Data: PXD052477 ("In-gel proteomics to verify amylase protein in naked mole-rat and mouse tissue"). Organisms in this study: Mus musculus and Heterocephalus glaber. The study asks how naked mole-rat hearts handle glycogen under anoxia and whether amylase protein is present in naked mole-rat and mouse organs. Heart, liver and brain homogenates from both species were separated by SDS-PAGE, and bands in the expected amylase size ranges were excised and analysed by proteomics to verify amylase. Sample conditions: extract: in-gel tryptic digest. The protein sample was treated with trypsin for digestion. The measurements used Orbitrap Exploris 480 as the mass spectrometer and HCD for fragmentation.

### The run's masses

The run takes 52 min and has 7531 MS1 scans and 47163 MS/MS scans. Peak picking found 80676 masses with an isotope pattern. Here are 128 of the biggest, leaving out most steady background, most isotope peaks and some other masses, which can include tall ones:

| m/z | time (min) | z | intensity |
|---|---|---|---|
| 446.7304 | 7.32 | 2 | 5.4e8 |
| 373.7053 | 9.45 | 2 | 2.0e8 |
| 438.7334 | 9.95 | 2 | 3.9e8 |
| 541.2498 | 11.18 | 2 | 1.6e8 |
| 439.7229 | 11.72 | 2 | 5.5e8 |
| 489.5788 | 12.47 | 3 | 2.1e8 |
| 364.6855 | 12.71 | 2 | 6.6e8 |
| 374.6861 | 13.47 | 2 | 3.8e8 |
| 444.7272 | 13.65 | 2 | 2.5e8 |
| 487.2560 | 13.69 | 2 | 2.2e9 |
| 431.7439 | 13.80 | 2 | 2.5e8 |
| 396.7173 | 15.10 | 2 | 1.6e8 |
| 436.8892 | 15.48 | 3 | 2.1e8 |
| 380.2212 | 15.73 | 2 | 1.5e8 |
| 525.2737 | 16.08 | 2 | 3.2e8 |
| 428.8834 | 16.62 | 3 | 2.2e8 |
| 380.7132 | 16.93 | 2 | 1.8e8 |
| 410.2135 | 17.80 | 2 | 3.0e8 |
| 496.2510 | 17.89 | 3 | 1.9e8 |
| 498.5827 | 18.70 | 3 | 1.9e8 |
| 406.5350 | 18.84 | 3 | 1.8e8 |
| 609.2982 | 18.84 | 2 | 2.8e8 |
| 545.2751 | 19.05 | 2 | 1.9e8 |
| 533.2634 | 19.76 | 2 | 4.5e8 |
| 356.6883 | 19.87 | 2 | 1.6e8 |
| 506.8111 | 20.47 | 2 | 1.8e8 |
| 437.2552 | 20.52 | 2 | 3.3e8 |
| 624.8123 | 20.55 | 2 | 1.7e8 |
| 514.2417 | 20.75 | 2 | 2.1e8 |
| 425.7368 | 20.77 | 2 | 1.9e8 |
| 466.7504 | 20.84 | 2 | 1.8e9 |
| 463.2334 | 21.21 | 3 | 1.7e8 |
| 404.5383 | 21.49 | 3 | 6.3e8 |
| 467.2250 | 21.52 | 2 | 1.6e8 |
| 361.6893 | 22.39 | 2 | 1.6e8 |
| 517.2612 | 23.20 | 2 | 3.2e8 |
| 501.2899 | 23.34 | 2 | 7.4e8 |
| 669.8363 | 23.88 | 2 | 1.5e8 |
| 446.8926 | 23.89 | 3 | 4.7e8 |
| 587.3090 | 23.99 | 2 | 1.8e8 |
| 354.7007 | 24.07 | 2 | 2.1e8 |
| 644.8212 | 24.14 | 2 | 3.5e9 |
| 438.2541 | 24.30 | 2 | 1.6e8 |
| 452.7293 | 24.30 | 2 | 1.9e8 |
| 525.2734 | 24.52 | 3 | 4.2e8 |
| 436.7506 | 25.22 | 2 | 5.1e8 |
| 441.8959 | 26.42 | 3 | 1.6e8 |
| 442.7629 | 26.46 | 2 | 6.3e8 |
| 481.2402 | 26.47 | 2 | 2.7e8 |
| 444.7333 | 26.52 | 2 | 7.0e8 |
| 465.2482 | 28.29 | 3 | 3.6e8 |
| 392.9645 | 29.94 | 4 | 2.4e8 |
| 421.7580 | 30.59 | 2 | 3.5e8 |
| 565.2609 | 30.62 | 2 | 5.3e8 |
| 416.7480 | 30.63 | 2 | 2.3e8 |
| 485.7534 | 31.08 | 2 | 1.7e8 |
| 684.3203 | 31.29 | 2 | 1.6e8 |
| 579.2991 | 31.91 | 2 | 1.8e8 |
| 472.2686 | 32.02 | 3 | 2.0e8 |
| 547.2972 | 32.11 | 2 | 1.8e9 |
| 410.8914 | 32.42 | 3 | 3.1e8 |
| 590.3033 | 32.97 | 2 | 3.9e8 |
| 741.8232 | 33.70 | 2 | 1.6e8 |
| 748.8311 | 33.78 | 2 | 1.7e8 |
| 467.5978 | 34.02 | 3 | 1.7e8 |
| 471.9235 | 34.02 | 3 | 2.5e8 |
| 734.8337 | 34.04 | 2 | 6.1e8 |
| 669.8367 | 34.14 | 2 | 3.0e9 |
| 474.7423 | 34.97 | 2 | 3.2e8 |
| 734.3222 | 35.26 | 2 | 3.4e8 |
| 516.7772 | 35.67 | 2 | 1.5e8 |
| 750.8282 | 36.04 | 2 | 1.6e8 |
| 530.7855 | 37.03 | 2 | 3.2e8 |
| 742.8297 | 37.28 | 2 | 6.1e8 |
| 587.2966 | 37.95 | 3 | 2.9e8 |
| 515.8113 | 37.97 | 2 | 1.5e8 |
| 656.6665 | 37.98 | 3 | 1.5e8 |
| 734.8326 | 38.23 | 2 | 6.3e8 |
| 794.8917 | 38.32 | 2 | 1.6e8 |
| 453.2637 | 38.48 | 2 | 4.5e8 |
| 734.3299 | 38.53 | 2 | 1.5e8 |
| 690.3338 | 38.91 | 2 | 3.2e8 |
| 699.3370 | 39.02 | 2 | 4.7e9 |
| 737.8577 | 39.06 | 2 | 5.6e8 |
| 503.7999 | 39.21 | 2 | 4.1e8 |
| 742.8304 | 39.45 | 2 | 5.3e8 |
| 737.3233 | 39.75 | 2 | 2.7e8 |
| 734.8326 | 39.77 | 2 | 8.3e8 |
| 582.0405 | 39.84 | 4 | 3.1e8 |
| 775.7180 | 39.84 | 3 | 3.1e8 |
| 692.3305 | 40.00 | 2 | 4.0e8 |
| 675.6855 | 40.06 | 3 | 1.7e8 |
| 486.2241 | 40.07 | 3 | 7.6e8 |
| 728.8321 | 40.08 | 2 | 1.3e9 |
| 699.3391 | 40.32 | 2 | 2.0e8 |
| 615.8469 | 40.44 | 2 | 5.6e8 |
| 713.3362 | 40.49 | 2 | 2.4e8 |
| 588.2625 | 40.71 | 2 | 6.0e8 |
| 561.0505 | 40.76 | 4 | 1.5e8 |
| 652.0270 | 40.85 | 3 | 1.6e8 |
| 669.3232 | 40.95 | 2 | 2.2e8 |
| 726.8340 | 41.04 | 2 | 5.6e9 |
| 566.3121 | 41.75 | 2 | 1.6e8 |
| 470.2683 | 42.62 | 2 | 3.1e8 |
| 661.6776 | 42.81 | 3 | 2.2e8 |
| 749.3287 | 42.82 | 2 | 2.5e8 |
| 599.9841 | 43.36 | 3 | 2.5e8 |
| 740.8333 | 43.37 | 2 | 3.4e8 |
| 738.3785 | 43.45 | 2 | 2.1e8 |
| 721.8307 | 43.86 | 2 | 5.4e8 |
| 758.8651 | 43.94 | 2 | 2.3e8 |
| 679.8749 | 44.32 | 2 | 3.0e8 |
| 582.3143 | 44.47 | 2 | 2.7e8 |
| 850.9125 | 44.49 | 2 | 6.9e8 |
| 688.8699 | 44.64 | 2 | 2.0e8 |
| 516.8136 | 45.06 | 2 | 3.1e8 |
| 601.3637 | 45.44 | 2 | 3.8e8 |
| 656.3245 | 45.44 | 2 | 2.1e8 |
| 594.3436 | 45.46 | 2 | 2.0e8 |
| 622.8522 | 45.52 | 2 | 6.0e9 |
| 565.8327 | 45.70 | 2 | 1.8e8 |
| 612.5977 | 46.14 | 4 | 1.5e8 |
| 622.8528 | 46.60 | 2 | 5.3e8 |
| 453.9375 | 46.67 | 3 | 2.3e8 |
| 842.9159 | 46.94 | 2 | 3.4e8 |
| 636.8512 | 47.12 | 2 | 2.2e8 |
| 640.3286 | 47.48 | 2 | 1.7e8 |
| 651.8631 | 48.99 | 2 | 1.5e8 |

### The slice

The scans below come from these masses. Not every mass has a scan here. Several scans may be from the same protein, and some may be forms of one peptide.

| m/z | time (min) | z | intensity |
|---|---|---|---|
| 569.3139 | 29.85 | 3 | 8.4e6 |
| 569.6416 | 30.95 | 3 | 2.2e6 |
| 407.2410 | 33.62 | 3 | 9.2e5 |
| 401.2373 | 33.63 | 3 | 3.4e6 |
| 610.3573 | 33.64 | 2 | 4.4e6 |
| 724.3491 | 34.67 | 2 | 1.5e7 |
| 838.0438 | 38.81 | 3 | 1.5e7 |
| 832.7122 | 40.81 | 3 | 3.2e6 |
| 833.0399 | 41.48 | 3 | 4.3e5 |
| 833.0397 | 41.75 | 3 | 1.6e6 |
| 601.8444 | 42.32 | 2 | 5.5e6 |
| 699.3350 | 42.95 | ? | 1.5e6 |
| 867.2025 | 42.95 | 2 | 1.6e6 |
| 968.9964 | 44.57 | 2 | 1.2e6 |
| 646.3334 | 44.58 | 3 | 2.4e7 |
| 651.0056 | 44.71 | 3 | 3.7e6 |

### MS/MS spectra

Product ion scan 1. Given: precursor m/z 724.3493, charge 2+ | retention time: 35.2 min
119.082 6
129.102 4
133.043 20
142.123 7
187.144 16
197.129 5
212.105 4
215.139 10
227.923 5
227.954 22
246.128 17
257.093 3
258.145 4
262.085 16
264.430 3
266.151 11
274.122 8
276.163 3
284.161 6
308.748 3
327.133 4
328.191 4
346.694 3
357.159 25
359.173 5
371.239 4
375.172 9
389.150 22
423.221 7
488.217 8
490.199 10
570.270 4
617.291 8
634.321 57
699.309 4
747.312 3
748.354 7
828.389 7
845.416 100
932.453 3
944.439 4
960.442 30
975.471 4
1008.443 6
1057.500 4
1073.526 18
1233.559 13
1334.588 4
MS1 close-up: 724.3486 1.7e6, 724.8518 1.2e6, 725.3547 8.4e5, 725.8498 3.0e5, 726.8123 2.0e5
Call: ITC[+57.0215]LDPNPNFEK, confident, 99%
Protein: Methyltransferase-like protein 7B (METTL7B, A0A0P6JT50, Heterocephalus glaber)
Fragment assignments: 129.102 y1-H2O, 133.043 C(cam) immonium, 187.144 a2, 197.129 b2-H2O, 212.105 int(PN), 215.139 b2, 246.128 int(C[+57.0215]L-CO), 258.145 y2-H2O, 262.085 int(TC[+57.0215]), 274.122 int(C[+57.0215]L), 327.133 int(DPN), 357.159 b3-H2O, 359.173 int(PNF), 375.172 b3, 389.150 int(C[+57.0215]LD), 423.221 y3, 488.217 int(PNFE), 490.199 int(TC[+57.0215]LD), 570.270 int(PNPNF), 634.321 y5, 699.309 int(PNPNFE), 828.389 y7-NH3, 845.416 y7, 960.442 y8, 1008.443 b9-NH3, 1073.526 y9, 1233.559 y10

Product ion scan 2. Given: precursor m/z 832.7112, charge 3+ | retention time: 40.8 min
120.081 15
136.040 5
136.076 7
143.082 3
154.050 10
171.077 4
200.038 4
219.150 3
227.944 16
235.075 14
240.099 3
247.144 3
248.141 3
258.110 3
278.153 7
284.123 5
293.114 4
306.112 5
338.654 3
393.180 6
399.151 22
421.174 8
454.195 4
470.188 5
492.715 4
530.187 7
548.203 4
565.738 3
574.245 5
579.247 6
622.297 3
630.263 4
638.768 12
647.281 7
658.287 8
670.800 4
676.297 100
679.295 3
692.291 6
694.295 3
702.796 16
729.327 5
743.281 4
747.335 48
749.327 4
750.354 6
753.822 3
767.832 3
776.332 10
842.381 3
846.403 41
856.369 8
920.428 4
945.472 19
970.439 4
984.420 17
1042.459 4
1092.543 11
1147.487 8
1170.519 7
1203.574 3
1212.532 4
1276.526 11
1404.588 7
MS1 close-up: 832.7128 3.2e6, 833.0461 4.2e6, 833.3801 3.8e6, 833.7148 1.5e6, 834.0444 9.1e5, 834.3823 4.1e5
Call: SM[+15.9949]AENGHLQYEQFVVAPGEDMK, confident, 99%
Protein: Methyltransferase-like protein 7B (METTL7B, A0A0P6JT50, Heterocephalus glaber)
Fragment assignments: 120.081 F immonium, 136.076 Y immonium, 171.077 b2-CH4SO, 219.150 int(FV-CO), 235.075 b2, 240.099 int(EQ-H2O), 247.144 int(FV), 258.110 int(EQ), 278.153 y2, 284.123 int(PGE), 293.114 int(YE), 306.112 b3, 338.654 y6^2+, 393.180 y3, 399.151 int(PGED), 421.174 int(QYE), 492.715 b9^2+, 565.738 b10-NH3^2+, 574.245 b10^2+, 579.247 y5, 638.768 b11^2+, 658.287 y6-H2O, 676.297 y6, 702.796 b12^2+, 729.327 y7-H2O, 743.281 b7, 747.335 y7, 776.332 b13^2+, 846.403 y8, 856.369 b8, 920.428 b9-CH4SO, 945.472 y9, 984.420 b9, 1092.543 y10, 1147.487 b10, 1203.574 y11-NH3, 1212.532 b11-CH4SO, 1276.526 b11, 1404.588 b12

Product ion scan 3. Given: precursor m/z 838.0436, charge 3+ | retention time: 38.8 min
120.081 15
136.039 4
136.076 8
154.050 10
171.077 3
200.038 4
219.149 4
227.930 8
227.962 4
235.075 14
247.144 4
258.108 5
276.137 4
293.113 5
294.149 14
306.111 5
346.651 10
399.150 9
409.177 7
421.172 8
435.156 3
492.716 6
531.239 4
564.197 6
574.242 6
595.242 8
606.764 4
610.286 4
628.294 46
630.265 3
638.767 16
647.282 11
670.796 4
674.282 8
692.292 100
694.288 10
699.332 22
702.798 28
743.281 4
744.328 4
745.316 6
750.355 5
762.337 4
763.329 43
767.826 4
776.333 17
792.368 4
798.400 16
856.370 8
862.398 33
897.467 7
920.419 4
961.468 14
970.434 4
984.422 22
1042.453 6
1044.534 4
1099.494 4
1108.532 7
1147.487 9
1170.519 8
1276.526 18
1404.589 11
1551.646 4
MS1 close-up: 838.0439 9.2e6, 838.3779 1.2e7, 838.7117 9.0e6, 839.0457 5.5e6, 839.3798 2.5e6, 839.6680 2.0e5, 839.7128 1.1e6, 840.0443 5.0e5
Relative to scan 2, this peptide measures about 16.00 Da heavier. Shared peaks include that scan's b9^2+, b10, b10^2+, b11, b11^2+, b12, b12^2+ and b13^2+. Shifted by that mass, divided by the ion's charge: that scan's y2 to 294.149, y3 to 409.177, y5 to 595.242, y6 to 692.292, y6^2+ to 346.651.
Call: SM[+15.9949]AENGHLQYEQFVVAPGEDM[+15.9949]K, confident, 99%
Protein: Methyltransferase-like protein 7B (METTL7B, A0A0P6JT50, Heterocephalus glaber)
Fragment assignments: 120.081 F immonium, 136.076 Y immonium, 171.077 b2-CH4SO, 219.149 int(FV-CO), 235.075 b2, 247.144 int(FV), 258.108 int(EQ), 276.137 y2-H2O, 293.113 int(YE), 294.149 y2, 306.111 b3, 346.651 y6^2+, 399.150 int(PGED), 409.177 y3, 421.172 int(QYE), 435.156 b4, 492.716 b9^2+, 531.239 y5-CH4SO, 574.242 b10^2+, 595.242 y5, 610.286 y11-NH3^2+, 628.294 y6-CH4SO, 638.767 b11^2+, 674.282 y6-H2O, 692.292 y6, 694.288 b12-NH3^2+, 699.332 y7-CH4SO, 702.798 b12^2+, 743.281 b7, 745.316 y7-H2O, 763.329 y7, 767.826 b13-NH3^2+, 776.333 b13^2+, 792.368 b8-CH4SO, 798.400 y8-CH4SO, 856.370 b8, 862.398 y8, 897.467 y9-CH4SO, 920.419 b9-CH4SO, 961.468 y9, 984.422 b9, 1044.534 y10-CH4SO, 1108.532 y10, 1147.487 b10, 1276.526 b11, 1404.589 b12, 1551.646 b13

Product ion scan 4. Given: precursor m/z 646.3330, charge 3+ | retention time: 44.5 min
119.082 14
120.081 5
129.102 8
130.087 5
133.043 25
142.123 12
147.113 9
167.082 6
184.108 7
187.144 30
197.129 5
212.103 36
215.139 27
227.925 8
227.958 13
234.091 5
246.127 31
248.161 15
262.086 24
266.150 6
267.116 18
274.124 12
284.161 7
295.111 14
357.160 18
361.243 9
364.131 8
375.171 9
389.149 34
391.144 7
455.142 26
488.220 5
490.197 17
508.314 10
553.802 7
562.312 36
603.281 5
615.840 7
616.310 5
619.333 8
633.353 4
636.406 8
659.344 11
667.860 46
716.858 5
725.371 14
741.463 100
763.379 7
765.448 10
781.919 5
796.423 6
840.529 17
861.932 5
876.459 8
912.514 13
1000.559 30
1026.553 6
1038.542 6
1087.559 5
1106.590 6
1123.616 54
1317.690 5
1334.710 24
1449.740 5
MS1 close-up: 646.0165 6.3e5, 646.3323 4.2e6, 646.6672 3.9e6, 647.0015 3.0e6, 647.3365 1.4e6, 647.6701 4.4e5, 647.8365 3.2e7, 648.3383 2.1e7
Compared with scan 1, this peptide measures about 489.29 Da heavier. Shared peaks include that scan's b2 and b3. Shifted by that mass: scan 1's y3 to 912.514 (y7 here), y5 to 1123.616 (y9 here), y7 to 1334.710 (y11 here), y8 to 1449.740 (y12 here).
Call: ITC[+57.0215]LDPNPNFEKFLTK, confident, 99%
Protein: Methyltransferase-like protein 7B (METTL7B, A0A0P6JT50, Heterocephalus glaber)
Fragment assignments: 120.081 F immonium, 129.102 y1-H2O, 130.087 y1-NH3, 133.043 C(cam) immonium, 147.113 y1, 184.108 int(PN-CO), 187.144 a2, 197.129 b2-H2O, 212.103 int(PN), 215.139 b2, 234.091 int(TC[+57.0215]-CO), 246.127 int(C[+57.0215]L-CO), 248.161 y2, 262.086 int(TC[+57.0215]), 274.124 int(C[+57.0215]L), 357.160 b3-H2O, 361.243 y3, 375.171 b3, 389.149 int(C[+57.0215]LD), 490.197 int(TC[+57.0215]LD), 508.314 y4, 553.802 y9-NH3^2+, 562.312 y9^2+, 603.281 b5, 616.310 int(PNFEK), 619.333 y10^2+, 636.406 y5, 659.344 y11-NH3^2+, 667.860 y11^2+, 716.858 y12-NH3^2+, 725.371 y12^2+, 763.379 int(PNFEKF), 765.448 y6, 781.919 y13^2+, 861.932 y14^2+, 912.514 y7, 1026.553 y8, 1106.590 y9-NH3, 1123.616 y9, 1317.690 y11-NH3, 1334.710 y11, 1449.740 y12

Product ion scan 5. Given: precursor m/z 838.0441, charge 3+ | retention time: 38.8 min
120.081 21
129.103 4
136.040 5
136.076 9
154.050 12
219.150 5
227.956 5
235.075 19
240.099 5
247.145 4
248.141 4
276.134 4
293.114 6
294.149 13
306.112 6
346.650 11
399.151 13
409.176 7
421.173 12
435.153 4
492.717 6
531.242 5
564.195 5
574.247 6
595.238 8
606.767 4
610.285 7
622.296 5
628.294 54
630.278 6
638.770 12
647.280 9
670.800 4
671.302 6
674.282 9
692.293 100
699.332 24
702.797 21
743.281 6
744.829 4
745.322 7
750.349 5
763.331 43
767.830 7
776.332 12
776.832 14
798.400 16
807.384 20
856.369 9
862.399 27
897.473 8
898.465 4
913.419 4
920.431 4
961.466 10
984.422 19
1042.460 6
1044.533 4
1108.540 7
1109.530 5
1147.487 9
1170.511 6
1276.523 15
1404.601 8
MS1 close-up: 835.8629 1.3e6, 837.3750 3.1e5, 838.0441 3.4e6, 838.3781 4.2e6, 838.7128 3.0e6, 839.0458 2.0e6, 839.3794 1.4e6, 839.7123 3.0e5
The same precursor as scan 3 and at about the same time. Recurring here: that scan's y3, y5, y6, y6^2+, y7, y8, y9 and y10.
Call: SM[+15.9949]AENGHLQYEQFVVAPGEDM[+15.9949]K, confident, 99%
Protein: Methyltransferase-like protein 7B (METTL7B, A0A0P6JT50, Heterocephalus glaber)
Fragment assignments: 120.081 F immonium, 129.103 y1-H2O, 136.076 Y immonium, 219.150 int(FV-CO), 235.075 b2, 247.145 int(FV), 248.141 int(QF-CO), 276.134 int(QF), 293.114 int(YE), 294.149 y2, 306.112 b3, 346.650 y6^2+, 399.151 int(PGED), 409.176 y3, 421.173 int(QYE), 435.153 b4, 492.717 b9^2+, 531.242 y5-CH4SO, 574.247 b10^2+, 595.238 y5, 610.285 y11-NH3^2+, 628.294 y6-CH4SO, 638.770 b11^2+, 674.282 y6-H2O, 692.293 y6, 699.332 y7-CH4SO, 702.797 b12^2+, 743.281 b7, 745.322 y7-H2O, 763.331 y7, 776.332 b13^2+, 776.832 b13^2+ iso1, 798.400 y8-CH4SO, 856.369 b8, 862.399 y8, 897.473 y9-CH4SO, 961.466 y9, 984.422 b9, 1044.533 y10-CH4SO, 1108.540 y10, 1147.487 b10, 1276.523 b11

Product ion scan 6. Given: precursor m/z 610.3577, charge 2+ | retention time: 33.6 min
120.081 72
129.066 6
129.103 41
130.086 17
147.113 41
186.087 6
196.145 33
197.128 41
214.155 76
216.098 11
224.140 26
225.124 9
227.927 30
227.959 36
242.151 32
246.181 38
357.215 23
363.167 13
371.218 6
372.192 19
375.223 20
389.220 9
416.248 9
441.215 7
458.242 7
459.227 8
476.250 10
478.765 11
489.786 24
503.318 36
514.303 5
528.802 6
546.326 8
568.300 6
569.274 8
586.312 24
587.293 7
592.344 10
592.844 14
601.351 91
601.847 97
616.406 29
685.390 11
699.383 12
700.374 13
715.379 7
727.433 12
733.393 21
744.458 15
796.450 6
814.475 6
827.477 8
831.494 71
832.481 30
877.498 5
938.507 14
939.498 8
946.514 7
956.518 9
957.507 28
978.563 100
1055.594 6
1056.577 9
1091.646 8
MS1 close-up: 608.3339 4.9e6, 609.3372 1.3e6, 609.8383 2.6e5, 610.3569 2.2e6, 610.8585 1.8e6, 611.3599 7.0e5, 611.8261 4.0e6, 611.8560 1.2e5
Call: QLFSQIKEVK, confident, 99%
Protein: Methyltransferase-like protein 7B (METTL7B, A0A0P6JT50, Heterocephalus glaber)
Fragment assignments: 120.081 F immonium, 129.103 y1-H2O, 130.086 y1-NH3, 147.113 y1, 214.155 a2, 216.098 int(SQ), 224.140 b2-H2O, 225.124 b2-NH3, 242.151 b2, 246.181 y2, 357.215 y3-H2O, 363.167 int(FSQ), 372.192 b3-NH3, 375.223 y3, 389.220 b3, 416.248 y7^2+, 458.242 b4-H2O, 459.227 b4-NH3, 476.250 b4, 478.765 b8-H2O^2+, 489.786 y8^2+, 503.318 y4, 546.326 y9^2+, 601.351 precursor-H2O^2+, 601.847 precursor-NH3^2+, 616.406 y5, 699.383 b6-H2O, 700.374 b6-NH3, 727.433 y6-NH3, 744.458 y6, 814.475 y7-NH3, 827.477 b7-H2O, 831.494 y7, 956.518 b8-H2O, 957.507 b8-NH3, 978.563 y8, 1055.594 b9-H2O, 1056.577 b9-NH3, 1091.646 y9

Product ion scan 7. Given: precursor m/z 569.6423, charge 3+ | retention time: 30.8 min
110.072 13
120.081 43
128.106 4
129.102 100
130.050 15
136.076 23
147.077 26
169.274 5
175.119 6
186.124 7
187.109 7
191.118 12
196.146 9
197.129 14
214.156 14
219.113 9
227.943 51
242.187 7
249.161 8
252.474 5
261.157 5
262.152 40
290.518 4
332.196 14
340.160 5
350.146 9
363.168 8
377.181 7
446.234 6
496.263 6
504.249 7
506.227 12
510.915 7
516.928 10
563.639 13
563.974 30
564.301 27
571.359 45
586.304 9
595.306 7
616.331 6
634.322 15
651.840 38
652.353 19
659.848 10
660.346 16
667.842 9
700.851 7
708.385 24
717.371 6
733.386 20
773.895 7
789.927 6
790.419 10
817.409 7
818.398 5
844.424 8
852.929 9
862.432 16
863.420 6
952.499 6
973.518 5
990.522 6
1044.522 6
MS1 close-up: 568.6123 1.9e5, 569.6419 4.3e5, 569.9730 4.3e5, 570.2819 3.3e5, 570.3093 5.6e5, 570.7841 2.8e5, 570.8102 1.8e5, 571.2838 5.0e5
Relative to scan 6, the neutral mass is about 487.20 Da heavier. Shifted by that mass, divided by the ion's charge: that scan's y1 to 634.322 (y5 here), y2 to 733.386 (y6 here), y3 to 862.432 (y7 here), y4 to 990.522 (y8 here), y7^2+ to 659.848 (y11^2+ here).
Call: QLFSQIKEVKEN[+0.9840]SR, confident, 99%
Protein: Methyltransferase-like protein 7B (METTL7B, A0A0P6JT50, Heterocephalus glaber)
Fragment assignments: 120.081 F immonium, 175.119 y1, 214.156 a2, 262.152 y2, 363.168 int(FSQ), 377.181 y3, 506.227 y4, 563.639 precursor-H2O^3+, 563.974 precursor-NH3^3+, 586.304 b5-H2O, 616.331 y10^2+, 634.322 y5, 659.848 y11^2+, 733.386 y6, 789.927 y13^2+, 844.424 y7-H2O, 862.432 y7, 990.522 y8

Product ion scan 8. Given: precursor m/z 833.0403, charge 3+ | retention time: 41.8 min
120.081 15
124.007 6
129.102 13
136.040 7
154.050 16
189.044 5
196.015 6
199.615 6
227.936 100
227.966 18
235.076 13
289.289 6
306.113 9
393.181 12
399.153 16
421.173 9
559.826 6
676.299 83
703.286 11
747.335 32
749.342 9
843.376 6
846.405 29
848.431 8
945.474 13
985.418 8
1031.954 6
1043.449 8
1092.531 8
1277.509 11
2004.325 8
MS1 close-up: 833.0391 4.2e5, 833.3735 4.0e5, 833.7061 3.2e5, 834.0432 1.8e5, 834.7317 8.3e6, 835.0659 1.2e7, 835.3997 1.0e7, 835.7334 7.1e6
Compared with scan 2, this peptide measures about 0.99 Da heavier. The peaks in common include scan 2's b2, b3, y3, y6, y7, y8 and y9. Shifted by that mass, divided by the ion's charge: that scan's b11 to 1277.509, b12^2+ to 703.286.
Call: SM[+15.9949]AEN[+0.9840]GHLQYEQFVVAPGEDMK, likely, 70% or SM[+15.9949]AENGHLQ[+0.9840]YEQFVVAPGEDMK, unlikely, 10%
Positional isomers that this scan does not fully resolve.
Protein: Methyltransferase-like protein 7B (METTL7B, A0A0P6JT50, Heterocephalus glaber)
Fragment assignments for the leading candidate: 120.081 F immonium, 129.102 y1-H2O, 235.076 b2, 306.113 b3, 393.181 y3, 399.153 int(PGED), 421.173 int(QYE), 676.299 y6, 703.286 b12^2+, 747.335 y7, 846.405 y8, 945.474 y9, 1277.509 b11

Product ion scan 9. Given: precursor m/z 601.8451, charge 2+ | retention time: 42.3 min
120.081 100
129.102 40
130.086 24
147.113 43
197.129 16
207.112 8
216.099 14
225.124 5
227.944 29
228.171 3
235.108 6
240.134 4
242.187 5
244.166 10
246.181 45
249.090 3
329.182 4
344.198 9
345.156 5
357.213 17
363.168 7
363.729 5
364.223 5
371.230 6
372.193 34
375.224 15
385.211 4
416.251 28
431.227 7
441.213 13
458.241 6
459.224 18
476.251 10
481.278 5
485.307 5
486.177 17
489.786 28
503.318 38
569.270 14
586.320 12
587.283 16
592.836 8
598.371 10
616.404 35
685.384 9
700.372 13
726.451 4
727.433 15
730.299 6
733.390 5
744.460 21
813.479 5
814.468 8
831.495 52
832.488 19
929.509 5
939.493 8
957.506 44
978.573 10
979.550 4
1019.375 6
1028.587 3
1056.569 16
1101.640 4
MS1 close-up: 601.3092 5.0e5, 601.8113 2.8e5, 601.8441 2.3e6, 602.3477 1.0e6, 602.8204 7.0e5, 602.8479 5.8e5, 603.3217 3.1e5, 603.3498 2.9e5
Against scan 6, this peptide measures about 17.03 Da lighter. Recurring here: scan 6's y2, y3, y4, y5, y6, y7, y7^2+ and y8^2+. Shifted by that mass: scan 6's b2 to 225.124, b3 to 372.193, b4 to 459.224.
Call: [-17.0265]-QLFSQIKEVK, confident, 99%
Protein: Methyltransferase-like protein 7B (METTL7B, A0A0P6JT50, Heterocephalus glaber)
Fragment assignments: 120.081 F immonium, 129.102 y1-H2O, 130.086 y1-NH3, 147.113 y1, 197.129 a2, 207.112 b2-H2O, 216.099 int(SQ), 225.124 b2, 228.171 y2-H2O, 235.108 int(FS), 242.187 int(IK), 246.181 y2, 329.182 int(SQI), 344.198 a3, 345.156 int(FSQ-H2O), 357.213 y3-H2O, 363.168 int(FSQ), 363.729 y6-H2O^2+, 364.223 y6-NH3^2+, 371.230 int(IKE), 372.193 b3, 375.224 y3, 416.251 y7^2+, 431.227 a4, 441.213 b4-H2O, 459.224 b4, 476.251 int(LFSQ), 485.307 y4-H2O, 489.786 y8^2+, 503.318 y4, 569.270 b5-H2O, 587.283 b5, 592.836 precursor-H2O^2+, 616.404 y5, 700.372 b6, 726.451 y6-H2O, 727.433 y6-NH3, 744.460 y6, 813.479 y7-H2O, 814.468 y7-NH3, 831.495 y7, 929.509 a8, 939.493 b8-H2O, 957.506 b8, 1056.569 b9

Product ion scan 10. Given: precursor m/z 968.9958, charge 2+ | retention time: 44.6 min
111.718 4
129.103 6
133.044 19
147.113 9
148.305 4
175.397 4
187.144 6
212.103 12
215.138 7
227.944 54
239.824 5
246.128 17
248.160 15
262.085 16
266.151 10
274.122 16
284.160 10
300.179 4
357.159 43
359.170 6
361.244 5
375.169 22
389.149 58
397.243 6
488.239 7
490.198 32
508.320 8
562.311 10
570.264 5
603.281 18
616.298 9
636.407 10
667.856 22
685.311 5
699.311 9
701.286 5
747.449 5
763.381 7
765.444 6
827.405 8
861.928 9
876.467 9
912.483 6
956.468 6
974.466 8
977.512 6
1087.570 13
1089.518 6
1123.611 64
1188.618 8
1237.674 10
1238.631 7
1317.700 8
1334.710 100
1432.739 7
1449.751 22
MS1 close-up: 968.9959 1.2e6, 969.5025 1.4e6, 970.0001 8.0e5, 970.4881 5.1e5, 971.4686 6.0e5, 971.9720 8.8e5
Same neutral mass as scan 4, in a different charge state and at about the same time. The peaks in common include scan 4's y5, y6, y9, y9^2+, y11, y11^2+, y12 and y14^2+.
Call: ITC[+57.0215]LDPNPNFEKFLTK, confident, 99%
Protein: Methyltransferase-like protein 7B (METTL7B, A0A0P6JT50, Heterocephalus glaber)
Fragment assignments: 129.103 y1-H2O, 133.044 C(cam) immonium, 147.113 y1, 187.144 a2, 212.103 int(PN), 215.138 b2, 246.128 int(C[+57.0215]L-CO), 248.160 y2, 262.085 int(TC[+57.0215]), 274.122 int(C[+57.0215]L), 357.159 b3-H2O, 359.170 int(PNF), 361.244 y3, 375.169 b3, 389.149 int(C[+57.0215]LD), 490.198 int(TC[+57.0215]LD), 562.311 y9^2+, 570.264 int(PNPNF), 603.281 b5, 636.407 y5, 667.856 y11^2+, 699.311 int(PNPNFE), 763.381 int(PNFEKF), 765.444 y6, 861.928 y14^2+, 1123.611 y9, 1334.710 y11, 1449.751 y12

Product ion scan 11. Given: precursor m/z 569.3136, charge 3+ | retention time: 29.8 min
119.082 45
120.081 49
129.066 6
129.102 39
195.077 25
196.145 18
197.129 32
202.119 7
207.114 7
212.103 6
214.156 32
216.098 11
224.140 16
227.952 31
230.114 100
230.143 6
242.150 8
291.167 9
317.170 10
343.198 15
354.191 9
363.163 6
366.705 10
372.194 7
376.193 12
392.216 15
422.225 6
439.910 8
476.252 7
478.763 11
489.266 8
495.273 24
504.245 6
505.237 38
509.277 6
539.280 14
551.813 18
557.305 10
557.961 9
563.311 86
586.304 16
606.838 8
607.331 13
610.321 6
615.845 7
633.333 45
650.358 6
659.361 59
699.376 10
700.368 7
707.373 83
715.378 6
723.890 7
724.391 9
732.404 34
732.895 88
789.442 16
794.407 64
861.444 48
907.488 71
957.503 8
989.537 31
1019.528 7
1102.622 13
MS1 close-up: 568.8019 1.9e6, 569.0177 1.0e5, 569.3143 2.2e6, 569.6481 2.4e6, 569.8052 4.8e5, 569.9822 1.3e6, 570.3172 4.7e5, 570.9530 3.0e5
Relative to scan 7, the neutral mass is about 0.99 Da lighter. Shifted by that mass: that scan's y3 to 376.193, y4 to 505.237, y5 to 633.333, y6 to 732.404, y7 to 861.444.
Call: QLFSQIKEVKENSR, confident, 99%
Protein: Methyltransferase-like protein 7B (METTL7B, A0A0P6JT50, Heterocephalus glaber)
Fragment assignments: 120.081 F immonium, 214.156 a2, 216.098 int(SQ), 224.140 b2-H2O, 242.150 b2, 317.170 y5^2+, 366.705 y6^2+, 372.194 b3-NH3, 376.193 y3, 422.225 y7-H2O^2+, 439.910 y11^3+, 476.252 b4, 478.763 b8-H2O^2+, 495.273 y8^2+, 505.237 y4, 551.813 y9^2+, 563.311 precursor-H2O^3+, 586.304 b5-H2O, 606.838 y10-H2O^2+, 607.331 y10-NH3^2+, 615.845 y10^2+, 633.333 y5, 650.358 y11-H2O^2+, 659.361 y11^2+, 700.368 b6-NH3, 715.378 y6-NH3, 723.890 y12-H2O^2+, 724.391 y12-H2O^2+ iso1, 732.404 y6, 732.895 y12^2+, 789.442 y13^2+, 861.444 y7, 957.503 b8-NH3, 989.537 y8, 1102.622 y9

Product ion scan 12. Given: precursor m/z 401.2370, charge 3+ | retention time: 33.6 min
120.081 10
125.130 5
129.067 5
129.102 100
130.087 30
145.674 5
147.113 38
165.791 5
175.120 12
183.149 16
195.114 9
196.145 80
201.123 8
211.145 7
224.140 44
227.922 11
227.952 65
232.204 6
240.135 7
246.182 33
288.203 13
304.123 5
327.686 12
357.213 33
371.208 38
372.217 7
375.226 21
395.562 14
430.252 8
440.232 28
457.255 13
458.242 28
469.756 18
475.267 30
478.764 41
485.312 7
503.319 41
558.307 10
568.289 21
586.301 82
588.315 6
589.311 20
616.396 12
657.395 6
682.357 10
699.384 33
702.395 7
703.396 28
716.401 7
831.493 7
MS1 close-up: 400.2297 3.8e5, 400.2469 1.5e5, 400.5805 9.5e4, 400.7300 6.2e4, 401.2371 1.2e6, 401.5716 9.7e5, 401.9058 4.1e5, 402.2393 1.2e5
Compared with scan 6, this peptide measures about 18.01 Da lighter. The peaks in common include that scan's y1, y2, y3, y4 and y5. Shifted by that mass: that scan's b4 to 458.242.
Call: QLFS[-18.0106]QIKEVK, possible, 60%
Protein: Methyltransferase-like protein 7B (METTL7B, A0A0P6JT50, Heterocephalus glaber), if the peptide is right
Fragment assignments: 120.081 F immonium, 129.102 y1-H2O, 130.087 y1-NH3, 147.113 y1, 224.140 b2-H2O, 246.182 y2, 357.213 y3-H2O, 371.208 b3-H2O, 375.226 y3, 395.562 precursor-NH3^3+, 440.232 b4-H2O, 458.242 b4, 469.756 b8-H2O^2+, 478.764 b8^2+, 485.312 y4-H2O, 503.319 y4, 558.307 a5, 568.289 b5-H2O, 586.301 b5, 616.396 y5, 682.357 b6-NH3, 699.384 b6

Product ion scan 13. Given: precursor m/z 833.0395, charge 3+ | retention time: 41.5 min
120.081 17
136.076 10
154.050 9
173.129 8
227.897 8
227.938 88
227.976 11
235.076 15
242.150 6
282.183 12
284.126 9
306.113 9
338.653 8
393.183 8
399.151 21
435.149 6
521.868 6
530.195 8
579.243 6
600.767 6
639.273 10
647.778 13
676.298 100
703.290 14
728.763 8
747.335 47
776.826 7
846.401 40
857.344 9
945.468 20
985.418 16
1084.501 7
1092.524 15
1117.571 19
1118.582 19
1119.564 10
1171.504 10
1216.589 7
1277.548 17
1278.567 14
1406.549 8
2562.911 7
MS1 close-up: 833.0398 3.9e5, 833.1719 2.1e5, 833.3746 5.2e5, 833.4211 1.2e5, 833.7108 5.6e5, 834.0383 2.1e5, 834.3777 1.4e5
Against scan 2, the neutral mass is about 0.98 Da heavier. Recurring here: that scan's y3, y5, y6, y6^2+, y7, y8, y9 and y10. Shifted by that mass, divided by the ion's charge: that scan's b8 to 857.344, b9 to 985.418, b12^2+ to 703.290, b13^2+ to 776.826.
Call: SM[+15.9949]AEN[+0.9840]GHLQYEQFVVAPGEDMK, probable, 90%
Protein: Methyltransferase-like protein 7B (METTL7B, A0A0P6JT50, Heterocephalus glaber)
Fragment assignments: 120.081 F immonium, 136.076 Y immonium, 235.076 b2, 242.150 int(LQ), 284.126 int(PGE), 306.113 b3, 338.653 y6^2+, 393.183 y3, 399.151 int(PGED), 435.149 b4, 530.195 int(PGEDM), 579.243 y5, 676.298 y6, 703.290 b12^2+, 747.335 y7, 776.826 b13^2+, 846.401 y8, 857.344 b8, 945.468 y9, 985.418 b9, 1092.524 y10

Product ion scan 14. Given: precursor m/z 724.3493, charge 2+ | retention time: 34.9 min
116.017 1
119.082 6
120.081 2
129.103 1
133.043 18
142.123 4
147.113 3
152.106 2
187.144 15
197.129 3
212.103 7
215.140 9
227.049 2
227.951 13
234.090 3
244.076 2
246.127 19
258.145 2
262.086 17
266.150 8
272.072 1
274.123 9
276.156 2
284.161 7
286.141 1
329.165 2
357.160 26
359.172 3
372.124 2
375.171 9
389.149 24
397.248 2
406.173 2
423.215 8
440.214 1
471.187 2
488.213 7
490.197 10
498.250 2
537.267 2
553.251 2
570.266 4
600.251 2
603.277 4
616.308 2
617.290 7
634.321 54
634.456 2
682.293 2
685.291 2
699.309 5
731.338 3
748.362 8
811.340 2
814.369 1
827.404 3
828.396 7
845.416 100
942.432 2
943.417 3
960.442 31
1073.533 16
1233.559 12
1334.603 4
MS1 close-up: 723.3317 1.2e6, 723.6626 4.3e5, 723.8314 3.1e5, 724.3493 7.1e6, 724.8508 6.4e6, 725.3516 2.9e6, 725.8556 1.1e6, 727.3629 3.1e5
Same precursor as scan 1 and at about the same time. Recurring here: scan 1's b2, b3, y5, y7, y8, y9 and y10.
Call: ITC[+57.0215]LDPNPNFEK, confident, 99%
Protein: Methyltransferase-like protein 7B (METTL7B, A0A0P6JT50, Heterocephalus glaber)
Fragment assignments: 120.081 F immonium, 129.103 y1-H2O, 133.043 C(cam) immonium, 147.113 y1, 187.144 a2, 197.129 b2-H2O, 212.103 int(PN), 215.140 b2, 234.090 int(TC[+57.0215]-CO), 244.076 int(TC[+57.0215]-H2O), 246.127 int(C[+57.0215]L-CO), 258.145 y2-H2O, 262.086 int(TC[+57.0215]), 274.123 int(C[+57.0215]L), 276.156 y2, 357.160 b3-H2O, 359.172 int(PNF), 375.171 b3, 389.149 int(C[+57.0215]LD), 423.215 y7^2+, 440.214 int(LDPN), 488.213 int(PNFE), 490.197 int(TC[+57.0215]LD), 537.267 y4, 570.266 int(PNPNF), 603.277 b5, 616.308 y5-H2O, 617.290 y10^2+, 634.321 y5, 699.309 int(PNPNFE), 731.338 y6-NH3, 748.362 y6, 814.369 b7, 827.404 y7-H2O, 828.396 y7-NH3, 845.416 y7, 942.432 y8-H2O, 943.417 y8-NH3, 960.442 y8, 1073.533 y9, 1233.559 y10, 1334.603 y11

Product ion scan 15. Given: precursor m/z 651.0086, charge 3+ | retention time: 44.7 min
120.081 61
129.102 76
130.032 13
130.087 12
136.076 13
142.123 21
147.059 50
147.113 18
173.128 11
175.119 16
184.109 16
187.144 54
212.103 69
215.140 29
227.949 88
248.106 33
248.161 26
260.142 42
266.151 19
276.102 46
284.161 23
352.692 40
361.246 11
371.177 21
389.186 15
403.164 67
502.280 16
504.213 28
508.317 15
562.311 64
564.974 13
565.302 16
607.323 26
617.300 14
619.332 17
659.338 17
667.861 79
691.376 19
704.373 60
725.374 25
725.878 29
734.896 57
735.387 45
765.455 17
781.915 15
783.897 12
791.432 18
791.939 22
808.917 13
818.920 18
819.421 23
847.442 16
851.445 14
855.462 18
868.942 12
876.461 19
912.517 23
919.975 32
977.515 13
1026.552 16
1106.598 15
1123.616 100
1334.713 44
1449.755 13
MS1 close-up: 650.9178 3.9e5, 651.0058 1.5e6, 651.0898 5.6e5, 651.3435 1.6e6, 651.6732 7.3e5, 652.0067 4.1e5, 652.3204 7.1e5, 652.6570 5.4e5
Compared with scan 4, this peptide measures about 14.03 Da heavier. Shared peaks include scan 4's y9, y9^2+, y10^2+, y11, y11^2+, y12, y12^2+ and y13^2+. Moved by the same mass, divided by the ion's charge: that scan's b5 to 617.300, y14^2+ to 868.942.
Call: ITC[+71.0371]LDPNPNFEKFLTK, probable, 90%
Protein: Methyltransferase-like protein 7B (METTL7B, A0A0P6JT50, Heterocephalus glaber)
Fragment assignments: 120.081 F immonium, 129.102 y1-H2O, 130.087 y1-NH3, 147.113 y1, 187.144 a2, 215.140 b2, 248.161 y2, 361.246 y3, 371.177 b3-H2O, 389.186 b3, 403.164 int(C[+71.0371]LD), 504.213 int(TC[+71.0371]LD), 508.317 y4, 562.311 y9^2+, 617.300 b5, 619.332 y10^2+, 667.861 y11^2+, 725.374 y12^2+, 725.878 y12^2+ iso1, 765.455 y6, 781.915 y13^2+, 868.942 y14^2+, 912.517 y7, 1026.552 y8, 1106.598 y9-NH3, 1123.616 y9, 1334.713 y11, 1449.755 y12

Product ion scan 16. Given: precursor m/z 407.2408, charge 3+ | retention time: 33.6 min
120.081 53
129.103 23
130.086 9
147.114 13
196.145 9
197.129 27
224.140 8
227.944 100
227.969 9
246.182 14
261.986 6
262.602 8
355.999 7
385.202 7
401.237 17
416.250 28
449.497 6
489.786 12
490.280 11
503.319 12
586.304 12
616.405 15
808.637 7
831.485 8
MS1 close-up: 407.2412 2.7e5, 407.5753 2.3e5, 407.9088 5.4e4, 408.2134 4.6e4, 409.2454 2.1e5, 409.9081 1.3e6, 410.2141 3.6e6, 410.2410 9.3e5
Same neutral mass as scan 6, in a different charge state and at about the same time. Shared peaks include scan 6's y1, y2, y4, y5, y7, y7^2+ and y8^2+.
Call: QLFSQIKEVK, confident, 99%
Protein: Methyltransferase-like protein 7B (METTL7B, A0A0P6JT50, Heterocephalus glaber)
Fragment assignments: 120.081 F immonium, 129.103 y1-H2O, 130.086 y1-NH3, 147.114 y1, 224.140 b2-H2O, 246.182 y2, 401.237 precursor-H2O^3+, 416.250 y7^2+, 489.786 y8^2+, 503.319 y4, 586.304 b5-H2O, 616.405 y5, 831.485 y7

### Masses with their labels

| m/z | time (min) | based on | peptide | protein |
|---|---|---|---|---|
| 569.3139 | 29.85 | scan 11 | QLFSQIKEVKENSR | METTL7B |
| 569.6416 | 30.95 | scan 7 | QLFSQIKEVKEN[+0.9840]SR | METTL7B |
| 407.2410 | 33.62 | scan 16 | QLFSQIKEVK | METTL7B |
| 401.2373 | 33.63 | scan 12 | QLFS[-18.0106]QIKEVK (uncertain) | METTL7B, if the peptide is right |
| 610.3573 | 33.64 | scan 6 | QLFSQIKEVK | METTL7B |
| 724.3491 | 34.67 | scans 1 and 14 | ITC[+57.0215]LDPNPNFEK | METTL7B |
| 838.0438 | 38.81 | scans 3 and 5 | SM[+15.9949]AENGHLQYEQFVVAPGEDM[+15.9949]K | METTL7B |
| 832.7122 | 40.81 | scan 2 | SM[+15.9949]AENGHLQYEQFVVAPGEDMK | METTL7B |
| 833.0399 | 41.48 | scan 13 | SM[+15.9949]AEN[+0.9840]GHLQYEQFVVAPGEDMK | METTL7B |
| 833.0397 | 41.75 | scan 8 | SM[+15.9949]AEN[+0.9840]GHLQYEQFVVAPGEDMK (site uncertain) | METTL7B |
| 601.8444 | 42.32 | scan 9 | [-17.0265]-QLFSQIKEVK | METTL7B |
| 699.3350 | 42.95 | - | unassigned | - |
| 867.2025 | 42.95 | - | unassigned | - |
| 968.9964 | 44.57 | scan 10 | ITC[+57.0215]LDPNPNFEKFLTK | METTL7B |
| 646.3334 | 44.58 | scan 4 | ITC[+57.0215]LDPNPNFEKFLTK | METTL7B |
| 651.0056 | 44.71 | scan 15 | ITC[+71.0371]LDPNPNFEKFLTK | METTL7B |

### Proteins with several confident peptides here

- Scans 1, 2, 3, 4, 5, 6, 7, 8, 9, 10, 11, 13, 14, 15 and 16: 5 peptides of Methyltransferase-like protein 7B (METTL7B, A0A0P6JT50, Heterocephalus glaber). These scans cover residues 57-70 and 94-131 of its 244 residues. Scan 12 may belong here too.